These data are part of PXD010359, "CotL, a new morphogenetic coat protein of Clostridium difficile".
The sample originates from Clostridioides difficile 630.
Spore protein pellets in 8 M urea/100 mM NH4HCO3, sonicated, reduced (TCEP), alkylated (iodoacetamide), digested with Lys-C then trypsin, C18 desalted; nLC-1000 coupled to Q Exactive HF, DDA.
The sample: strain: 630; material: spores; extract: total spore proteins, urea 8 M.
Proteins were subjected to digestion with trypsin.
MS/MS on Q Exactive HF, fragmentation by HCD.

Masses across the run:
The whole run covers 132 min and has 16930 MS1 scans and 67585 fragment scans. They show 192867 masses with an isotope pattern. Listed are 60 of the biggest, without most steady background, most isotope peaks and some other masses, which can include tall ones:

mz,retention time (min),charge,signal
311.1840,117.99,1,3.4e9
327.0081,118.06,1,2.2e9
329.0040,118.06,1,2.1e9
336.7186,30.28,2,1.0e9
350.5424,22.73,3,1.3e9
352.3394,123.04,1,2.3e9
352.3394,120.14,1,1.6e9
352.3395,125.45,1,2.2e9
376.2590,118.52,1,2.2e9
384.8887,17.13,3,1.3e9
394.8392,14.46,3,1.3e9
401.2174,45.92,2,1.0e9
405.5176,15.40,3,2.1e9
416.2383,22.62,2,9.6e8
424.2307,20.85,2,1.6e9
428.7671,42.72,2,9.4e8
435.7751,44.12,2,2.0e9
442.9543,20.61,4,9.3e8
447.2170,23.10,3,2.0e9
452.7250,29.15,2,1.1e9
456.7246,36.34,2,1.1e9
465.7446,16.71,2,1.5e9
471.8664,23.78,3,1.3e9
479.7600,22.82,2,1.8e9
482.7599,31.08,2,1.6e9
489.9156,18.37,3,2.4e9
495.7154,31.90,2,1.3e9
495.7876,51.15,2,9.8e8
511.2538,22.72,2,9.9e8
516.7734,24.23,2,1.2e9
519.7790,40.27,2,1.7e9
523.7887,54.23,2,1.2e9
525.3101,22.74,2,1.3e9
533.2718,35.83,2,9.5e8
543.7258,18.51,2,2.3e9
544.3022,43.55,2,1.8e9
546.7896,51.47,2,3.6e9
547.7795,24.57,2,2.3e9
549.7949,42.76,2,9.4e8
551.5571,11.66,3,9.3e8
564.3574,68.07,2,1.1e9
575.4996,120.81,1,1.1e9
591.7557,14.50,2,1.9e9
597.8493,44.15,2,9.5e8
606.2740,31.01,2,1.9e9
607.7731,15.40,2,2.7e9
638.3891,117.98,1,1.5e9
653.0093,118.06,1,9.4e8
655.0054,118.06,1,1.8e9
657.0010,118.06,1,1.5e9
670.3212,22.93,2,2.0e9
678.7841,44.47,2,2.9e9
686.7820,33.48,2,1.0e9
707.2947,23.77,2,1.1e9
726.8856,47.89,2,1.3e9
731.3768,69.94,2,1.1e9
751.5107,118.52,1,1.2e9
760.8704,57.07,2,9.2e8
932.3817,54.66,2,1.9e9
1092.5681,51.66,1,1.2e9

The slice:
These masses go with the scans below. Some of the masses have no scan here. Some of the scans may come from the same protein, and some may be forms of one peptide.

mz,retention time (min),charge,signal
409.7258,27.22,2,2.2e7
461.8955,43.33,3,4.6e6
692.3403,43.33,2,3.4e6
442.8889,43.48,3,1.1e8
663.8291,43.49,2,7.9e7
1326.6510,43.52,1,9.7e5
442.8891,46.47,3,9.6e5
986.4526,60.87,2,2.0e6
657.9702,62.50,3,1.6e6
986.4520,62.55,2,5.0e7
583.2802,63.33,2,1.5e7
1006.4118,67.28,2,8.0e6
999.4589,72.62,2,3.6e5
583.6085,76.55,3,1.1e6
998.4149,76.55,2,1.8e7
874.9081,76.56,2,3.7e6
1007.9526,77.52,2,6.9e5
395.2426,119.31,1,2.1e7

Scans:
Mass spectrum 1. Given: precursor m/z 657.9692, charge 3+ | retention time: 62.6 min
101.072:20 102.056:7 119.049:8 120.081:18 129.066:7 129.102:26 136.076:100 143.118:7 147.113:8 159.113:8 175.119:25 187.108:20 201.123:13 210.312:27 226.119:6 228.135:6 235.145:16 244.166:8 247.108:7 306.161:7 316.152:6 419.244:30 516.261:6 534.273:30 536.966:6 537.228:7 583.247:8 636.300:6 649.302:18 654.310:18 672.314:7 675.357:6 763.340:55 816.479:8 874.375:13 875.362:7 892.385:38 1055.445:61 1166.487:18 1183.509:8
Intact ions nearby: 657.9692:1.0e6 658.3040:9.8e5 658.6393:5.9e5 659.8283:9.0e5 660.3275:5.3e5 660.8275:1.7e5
Matches:
  VSIDTSSVQYENDDLMR [99%]
Marked peaks:
y1	175.119
y2	306.161
y3	419.244
y4	534.273
y5	649.302
y6	763.340
y7	892.385
y8	1055.445
y9	1183.509
b2	187.108
b5	516.261
y5-H2O^2	316.152
y7-H2O	874.375
y7-NH3	875.362
y9-NH3	1166.487
y9-H2O^2	583.247
b7-H2O	672.314
a2	159.113
int. SI	201.123
int. VQ	228.135
imm(Q)	101.072
imm(E)	102.056
imm(Y)	136.076

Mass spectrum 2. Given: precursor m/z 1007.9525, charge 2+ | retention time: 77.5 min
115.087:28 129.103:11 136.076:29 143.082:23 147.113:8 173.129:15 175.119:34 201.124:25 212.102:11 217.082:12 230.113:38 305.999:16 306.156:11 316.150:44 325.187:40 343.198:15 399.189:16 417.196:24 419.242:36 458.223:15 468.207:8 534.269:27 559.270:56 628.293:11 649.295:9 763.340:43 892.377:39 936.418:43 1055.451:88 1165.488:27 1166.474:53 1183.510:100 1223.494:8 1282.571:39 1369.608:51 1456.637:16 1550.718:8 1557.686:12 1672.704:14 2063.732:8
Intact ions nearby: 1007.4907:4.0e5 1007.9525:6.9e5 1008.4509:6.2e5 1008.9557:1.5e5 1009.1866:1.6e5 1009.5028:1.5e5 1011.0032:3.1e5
Against scan 1, the neutral mass is about 43.00 Da heavier. Shared peaks include scan 1's y2, y3, y4, y5, y6, y7, y8 and y9. Moved by the same mass: that scan's b2 to 230.113, b5 to 559.270.
Matches:
  [+43.0058]-VSIDTSSVQYENDDLMR [85%]
Marked peaks:
y1	175.119
y2	306.156
y3	419.242
y4	534.269
y5	649.295
y6	763.340
y7	892.377
y8	1055.451
y9	1183.510
y10	1282.571
y11	1369.608
y12	1456.637
y13	1557.686
y14	1672.704
b1	143.082
b2	230.113
b3	343.198
b4	458.223
b5	559.270
y9-H2O	1165.488
y9-NH3	1166.474
b2-H2O	212.102
b3-H2O	325.187
b6-H2O	628.293
a1	115.087
int. SI-CO	173.129
int. SI	201.124
int. DT	217.082
int. SID	316.150
int. SIDT	417.196
imm(Y)	136.076

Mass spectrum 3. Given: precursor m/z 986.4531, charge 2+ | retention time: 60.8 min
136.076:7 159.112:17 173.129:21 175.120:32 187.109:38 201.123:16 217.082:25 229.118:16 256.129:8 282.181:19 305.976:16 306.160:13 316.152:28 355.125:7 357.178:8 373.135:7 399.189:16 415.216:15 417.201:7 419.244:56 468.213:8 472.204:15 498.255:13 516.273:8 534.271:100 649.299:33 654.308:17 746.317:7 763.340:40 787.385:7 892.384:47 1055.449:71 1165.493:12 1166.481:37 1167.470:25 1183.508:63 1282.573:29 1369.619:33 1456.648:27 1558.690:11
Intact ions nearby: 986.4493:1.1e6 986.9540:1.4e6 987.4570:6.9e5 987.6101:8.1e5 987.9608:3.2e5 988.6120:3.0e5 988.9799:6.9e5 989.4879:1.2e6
The same neutral mass as scan 1, in a different charge state, but 2 min earlier. Shared peaks include that scan's y2, y3, y4, y5, y6, y7, y8 and y9.
Matches:
  VSIDTSSVQYENDDLMR [99%]
Marked peaks:
y1	175.120
y2	306.160
y3	419.244
y4	534.271
y5	649.299
y6	763.340
y7	892.384
y8	1055.449
y9	1183.508
y10	1282.573
y11	1369.619
y12	1456.648
b2	187.109
b4	415.216
b5	516.273
y6-NH3	746.317
y9-H2O	1165.493
y9-NH3	1166.481
b3-H2O	282.181
b5-H2O	498.255
a2	159.112
int. SI-CO	173.129
int. SI	201.123
int. DT	217.082
int. ID	229.118
int. SID	316.152
int. SIDT	417.201
imm(Y)	136.076

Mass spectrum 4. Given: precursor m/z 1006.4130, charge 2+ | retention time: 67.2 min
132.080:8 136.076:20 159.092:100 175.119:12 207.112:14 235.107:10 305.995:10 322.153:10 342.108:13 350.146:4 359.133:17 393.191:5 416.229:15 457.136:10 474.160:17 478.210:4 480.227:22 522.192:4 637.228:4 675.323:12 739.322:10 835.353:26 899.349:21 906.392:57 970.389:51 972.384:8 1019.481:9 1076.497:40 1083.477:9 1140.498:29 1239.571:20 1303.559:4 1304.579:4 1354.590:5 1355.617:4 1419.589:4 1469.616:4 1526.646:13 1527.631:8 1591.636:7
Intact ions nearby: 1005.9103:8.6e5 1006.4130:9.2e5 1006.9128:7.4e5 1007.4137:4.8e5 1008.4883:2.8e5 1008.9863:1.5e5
Matches:
  AYWGDDYGIAC[+57.0215]C[+57.0215]VSAM[+15.9949]R via the M+1 peak [99%]
Marked peaks:
y1	175.119
y2	322.153
y3	393.191
y4	480.227
y6	739.322
y7	899.349
y8	970.389
y9	1083.477
y10	1140.498
y11	1303.559
b2	235.107
b4	478.210
y6-CH4SO	675.323
y7-CH4SO	835.353
y8-CH4SO	906.392
y9-CH4SO	1019.481
y10-CH4SO	1076.497
y12-CH4SO	1354.590
y13-CH4SO	1469.616
a2	207.112
int. WGD	359.133
int. WGDD	474.160
imm(Y)	136.076
imm(W)	159.092

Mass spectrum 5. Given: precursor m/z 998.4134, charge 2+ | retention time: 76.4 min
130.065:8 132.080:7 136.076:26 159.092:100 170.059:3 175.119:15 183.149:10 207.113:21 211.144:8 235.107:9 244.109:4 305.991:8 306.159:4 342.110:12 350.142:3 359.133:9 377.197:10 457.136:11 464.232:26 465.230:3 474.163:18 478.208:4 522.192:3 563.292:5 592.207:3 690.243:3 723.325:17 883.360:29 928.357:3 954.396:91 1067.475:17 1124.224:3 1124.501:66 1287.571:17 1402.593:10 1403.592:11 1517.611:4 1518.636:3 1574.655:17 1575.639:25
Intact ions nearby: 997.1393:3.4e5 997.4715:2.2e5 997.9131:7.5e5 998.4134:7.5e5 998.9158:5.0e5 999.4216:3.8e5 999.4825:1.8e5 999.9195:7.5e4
Matches:
  AYWGDDYGIAC[+57.0215]C[+57.0215]VSAMR via the M+1 peak [99%]
Marked peaks:
y1	175.119
y2	306.159
y3	377.197
y4	464.232
y5	563.292
y6	723.325
y7	883.360
y8	954.396
y9	1067.475
y10	1124.501
y11	1287.571
y12	1402.593
y13	1517.611
y14	1574.655
b2	235.107
b4	478.208
b8	928.357
b6-H2O	690.243
a2	207.113
int. WG	244.109
int. WGD	359.133
int. WGDD	474.163
imm(Y)	136.076
imm(W)	159.092
y12 13C	1403.592

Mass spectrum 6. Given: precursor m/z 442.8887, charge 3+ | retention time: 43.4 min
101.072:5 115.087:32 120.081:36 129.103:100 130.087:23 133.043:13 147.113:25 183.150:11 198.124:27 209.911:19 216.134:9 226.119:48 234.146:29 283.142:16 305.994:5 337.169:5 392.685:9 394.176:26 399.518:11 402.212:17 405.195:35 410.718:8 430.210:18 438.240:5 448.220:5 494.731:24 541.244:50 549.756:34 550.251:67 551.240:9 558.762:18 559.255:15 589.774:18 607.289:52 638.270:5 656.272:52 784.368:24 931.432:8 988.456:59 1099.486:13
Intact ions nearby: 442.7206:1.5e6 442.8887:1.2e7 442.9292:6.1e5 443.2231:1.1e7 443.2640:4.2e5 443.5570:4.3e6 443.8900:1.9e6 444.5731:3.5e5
Matches:
  LPQGFKDFC[+57.0215]SK [99%]
Marked peaks:
y1	147.113
y2	234.146
y3	394.176
y4	541.244
y5	656.272
y6	784.368
y6^2	392.685
y7	931.432
y8	988.456
y8^2	494.731
y9^2	558.762
y10^2	607.289
y10^3	405.195
y1-H2O	129.103
y1-NH3	130.087
y2-H2O	216.134
y9-NH3	1099.486
y9-H2O^2	549.756
y9-NH3^2	550.251
a2	183.150
int. PQ-CO	198.124
int. PQ	226.119
int. PQG	283.142
int. PQGF	430.210
int. GFKD	448.220
imm(Q)	101.072
imm(F)	120.081
imm(C(cam))	133.043

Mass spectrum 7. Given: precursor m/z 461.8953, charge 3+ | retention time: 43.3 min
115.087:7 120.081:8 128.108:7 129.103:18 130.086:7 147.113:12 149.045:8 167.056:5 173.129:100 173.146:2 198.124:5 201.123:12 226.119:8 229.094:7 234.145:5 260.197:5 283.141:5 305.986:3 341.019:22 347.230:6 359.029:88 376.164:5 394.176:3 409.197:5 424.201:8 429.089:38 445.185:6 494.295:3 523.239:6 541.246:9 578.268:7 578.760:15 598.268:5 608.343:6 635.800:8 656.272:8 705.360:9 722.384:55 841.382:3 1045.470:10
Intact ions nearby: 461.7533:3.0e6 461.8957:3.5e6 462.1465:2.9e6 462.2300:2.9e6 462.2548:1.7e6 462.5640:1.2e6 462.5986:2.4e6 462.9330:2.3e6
Against scan 6, this peptide measures about 57.02 Da heavier. Recurring here: scan 6's y1, y2, y3, y4 and y5. Moved by the same mass, divided by the ion's charge: scan 6's y6 to 841.382, y8 to 1045.470, y8^2 to 523.239, y10^2 to 635.800, y10^3 to 424.201.
Matches:
  LPQGFK[+57.0215]DFC[+57.0215]SK [75%]
Marked peaks:
y1	147.113
y2	234.145
y3	394.176
y4	541.246
y5	656.272
y6	841.382
y8	1045.470
y8^2	523.239
y10^2	635.800
y10^3	424.201
y1-H2O	129.103
y1-NH3	130.086
y3-H2O	376.164
y9-H2O^2	578.268
y9-NH3^2	578.760
imm(F)	120.081

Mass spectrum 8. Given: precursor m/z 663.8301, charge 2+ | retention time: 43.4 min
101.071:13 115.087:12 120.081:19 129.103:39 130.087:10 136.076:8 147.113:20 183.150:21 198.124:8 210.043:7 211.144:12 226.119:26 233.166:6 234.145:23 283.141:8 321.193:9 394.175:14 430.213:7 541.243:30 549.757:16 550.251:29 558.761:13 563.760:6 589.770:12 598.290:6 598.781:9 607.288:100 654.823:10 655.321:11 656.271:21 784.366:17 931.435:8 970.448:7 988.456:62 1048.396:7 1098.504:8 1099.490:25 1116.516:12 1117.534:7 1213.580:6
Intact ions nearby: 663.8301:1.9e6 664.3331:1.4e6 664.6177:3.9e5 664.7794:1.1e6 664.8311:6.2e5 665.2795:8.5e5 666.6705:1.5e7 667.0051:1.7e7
Same neutral mass as scan 6, at another charge and at about the same time. The peaks in common include scan 6's y3, y4, y5, y6, y7, y8, y9^2 and y10^2.
Matches:
  LPQGFKDFC[+57.0215]SK [99%]
Marked peaks:
y1	147.113
y2	234.145
y3	394.175
y4	541.243
y5	656.271
y6	784.366
y7	931.435
y8	988.456
y9	1116.516
y9^2	558.761
y10^2	607.288
b2	211.144
y1-H2O	129.103
y1-NH3	130.087
y8-H2O	970.448
y9-H2O	1098.504
y9-NH3	1099.490
y9-H2O^2	549.757
y9-NH3^2	550.251
b3-H2O	321.193
a2	183.150
precursor-H2O^2	654.823
precursor-NH3^2	655.321
int. PQ-CO	198.124
int. PQ	226.119
int. PQG	283.141
imm(Q)	101.071
imm(F)	120.081

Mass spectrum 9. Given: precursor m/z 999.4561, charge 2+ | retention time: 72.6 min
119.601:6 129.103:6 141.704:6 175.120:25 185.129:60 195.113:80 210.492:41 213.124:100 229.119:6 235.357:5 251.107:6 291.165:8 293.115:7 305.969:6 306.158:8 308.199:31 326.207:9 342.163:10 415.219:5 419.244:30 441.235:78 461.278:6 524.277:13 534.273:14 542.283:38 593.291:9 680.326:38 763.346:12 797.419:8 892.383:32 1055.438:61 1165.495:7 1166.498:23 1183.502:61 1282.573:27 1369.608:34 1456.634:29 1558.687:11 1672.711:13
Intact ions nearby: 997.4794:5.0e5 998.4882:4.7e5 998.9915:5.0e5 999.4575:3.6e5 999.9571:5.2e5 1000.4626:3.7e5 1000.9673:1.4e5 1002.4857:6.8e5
Against scan 3, the neutral mass is about 26.01 Da heavier. Shared peaks include that scan's y4, y6, y7, y8, y9, y10, y11 and y12. Shifted by that mass: that scan's b5 to 542.283.
Matches:
  [+26.0157]-VSIDTSSVQYENDDLMR [90%]
Marked peaks:
y1	175.120
y2	306.158
y3	419.244
y4	534.273
y6	763.346
y7	892.383
y8	1055.438
y9	1183.502
y10	1282.573
y11	1369.608
y12	1456.634
y14	1672.711
b2	213.124
b3	326.207
b4	441.235
b5	542.283
y9-H2O	1165.495
b2-H2O	195.113
b3-H2O	308.199
b5-H2O	524.277
a2	185.129
int. ID	229.119
int. YE	293.115

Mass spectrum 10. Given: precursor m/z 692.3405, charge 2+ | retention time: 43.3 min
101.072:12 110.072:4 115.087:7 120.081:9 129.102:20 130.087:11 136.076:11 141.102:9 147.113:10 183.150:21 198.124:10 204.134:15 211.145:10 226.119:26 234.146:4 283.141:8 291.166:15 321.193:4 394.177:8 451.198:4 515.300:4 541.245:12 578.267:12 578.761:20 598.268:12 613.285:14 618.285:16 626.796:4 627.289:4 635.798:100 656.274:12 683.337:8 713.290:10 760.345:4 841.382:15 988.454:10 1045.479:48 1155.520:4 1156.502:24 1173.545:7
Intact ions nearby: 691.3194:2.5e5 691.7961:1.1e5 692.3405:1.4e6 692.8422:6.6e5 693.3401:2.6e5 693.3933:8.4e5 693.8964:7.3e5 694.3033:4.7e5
Relative to scan 8, the neutral mass is about 57.02 Da heavier. The peaks in common include that scan's b2, y1, y2, y3, y4 and y5. Moved by the same mass, divided by the ion's charge: that scan's y6 to 841.382, y7 to 988.454, y8 to 1045.479, y9 to 1173.545, y10^2 to 635.798.
Matches:
  LPQGFK[+57.0215]DFC[+57.0215]SK [65%]
  LPQGFKD[+57.0215]FC[+57.0215]SK [5%]
Marked peaks (first sequence):
y1	147.113
y2	234.146
y3	394.177
y4	541.245
y5	656.274
y6	841.382
y7	988.454
y8	1045.479
y9	1173.545
y10^2	635.798
b2	211.145
y1-H2O	129.102
y1-NH3	130.087
y9-H2O	1155.520
y9-H2O^2	578.267
y9-NH3^2	578.761
y10-H2O^2	626.796
y10-NH3^2	627.289
b3-H2O	321.193
a2	183.150
precursor-H2O^2	683.337
int. PQ-CO	198.124
int. PQ	226.119
int. PQG	283.141
imm(Q)	101.072
imm(F)	120.081

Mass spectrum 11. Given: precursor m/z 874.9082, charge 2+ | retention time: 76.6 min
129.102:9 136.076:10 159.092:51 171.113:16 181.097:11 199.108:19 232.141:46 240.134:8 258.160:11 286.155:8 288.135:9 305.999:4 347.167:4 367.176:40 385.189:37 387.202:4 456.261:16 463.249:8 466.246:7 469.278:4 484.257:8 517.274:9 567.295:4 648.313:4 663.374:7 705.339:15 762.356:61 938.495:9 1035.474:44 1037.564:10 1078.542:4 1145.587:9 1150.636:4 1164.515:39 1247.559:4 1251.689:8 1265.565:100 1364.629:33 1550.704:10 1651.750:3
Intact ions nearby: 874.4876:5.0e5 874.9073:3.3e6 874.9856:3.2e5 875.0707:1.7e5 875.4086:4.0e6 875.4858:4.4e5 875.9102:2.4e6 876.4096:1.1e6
Matches:
  PTWVTEC[+57.0215]IGGMGIDGR [99%]
Marked peaks:
y2	232.141
y3	347.167
y5	517.274
y6	648.313
y7	705.339
y8	762.356
y10	1035.474
y11	1164.515
y12	1265.565
y13	1364.629
y14	1550.704
y15	1651.750
b2	199.108
b3	385.189
b4	484.257
y12-H2O	1247.559
b2-H2O	181.097
b3-H2O	367.176
b4-H2O	466.246
b5-H2O	567.295
a2	171.113
a4	456.261
int. WV-CO	258.160
int. WV	286.155
int. TW	288.135
int. TWV	387.202
imm(W)	159.092

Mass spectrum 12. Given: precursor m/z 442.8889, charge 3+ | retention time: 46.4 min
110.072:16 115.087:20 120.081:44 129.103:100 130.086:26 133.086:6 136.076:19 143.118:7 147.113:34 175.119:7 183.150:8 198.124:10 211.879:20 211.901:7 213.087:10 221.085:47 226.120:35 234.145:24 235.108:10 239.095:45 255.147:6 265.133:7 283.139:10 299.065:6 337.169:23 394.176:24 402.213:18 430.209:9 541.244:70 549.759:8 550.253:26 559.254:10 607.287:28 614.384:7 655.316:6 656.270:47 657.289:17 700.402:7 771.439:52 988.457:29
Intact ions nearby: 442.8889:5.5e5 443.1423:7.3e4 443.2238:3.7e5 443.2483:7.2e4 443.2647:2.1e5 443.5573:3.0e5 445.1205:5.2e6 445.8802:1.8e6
Same precursor as scan 6, but 3 min later. Recurring here: scan 6's y1, y2, y3, y4, y5, y8 and y10^2.
Matches:
  LPQGFKDFC[+57.0215]SK [99%]
Marked peaks:
y1	147.113
y2	234.145
y3	394.176
y4	541.244
y5	656.270
y8	988.457
y10^2	607.287
y1-H2O	129.103
y1-NH3	130.086
y9-H2O^2	549.759
y9-NH3^2	550.253
a2	183.150
int. PQ-CO	198.124
int. PQ	226.120
int. PQG	283.139
int. PQGF	430.209
imm(F)	120.081

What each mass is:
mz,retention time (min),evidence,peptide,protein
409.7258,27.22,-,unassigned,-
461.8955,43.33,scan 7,LPQGFK[+57.0215]DFC[+57.0215]SK (uncertain),"plfB, if the peptide is right"
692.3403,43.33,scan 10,LPQGFK[+57.0215]DFC[+57.0215]SK (uncertain),"plfB, if the peptide is right"
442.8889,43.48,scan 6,LPQGFKDFC[+57.0215]SK,plfB
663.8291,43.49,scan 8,LPQGFKDFC[+57.0215]SK,plfB
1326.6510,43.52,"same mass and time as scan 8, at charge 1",LPQGFKDFC[+57.0215]SK,plfB
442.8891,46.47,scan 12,LPQGFKDFC[+57.0215]SK,plfB
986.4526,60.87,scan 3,VSIDTSSVQYENDDLMR,plfB
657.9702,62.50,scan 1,VSIDTSSVQYENDDLMR,plfB
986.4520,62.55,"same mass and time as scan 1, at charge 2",VSIDTSSVQYENDDLMR,plfB
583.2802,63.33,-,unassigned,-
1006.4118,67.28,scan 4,AYWGDDYGIAC[+57.0215]C[+57.0215]VSAM[+15.9949]R via the M+1 peak,plfB
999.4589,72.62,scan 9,[+26.0157]-VSIDTSSVQYENDDLMR,plfB
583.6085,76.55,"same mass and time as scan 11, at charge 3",PTWVTEC[+57.0215]IGGMGIDGR,plfB
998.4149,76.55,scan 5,AYWGDDYGIAC[+57.0215]C[+57.0215]VSAMR via the M+1 peak,plfB
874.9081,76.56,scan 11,PTWVTEC[+57.0215]IGGMGIDGR,plfB
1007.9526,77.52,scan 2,[+43.0058]-VSIDTSSVQYENDDLMR,plfB
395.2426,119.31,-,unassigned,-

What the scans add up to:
- Scans 1, 2, 3, 4, 5, 6, 8, 9, 11 and 12: 4 peptides of Formate acetyltransferase (plfB, Q189V5). These scans cover residues 320-335 and 368-412 of its 743 residues. Scans 7 and 10 may belong here too.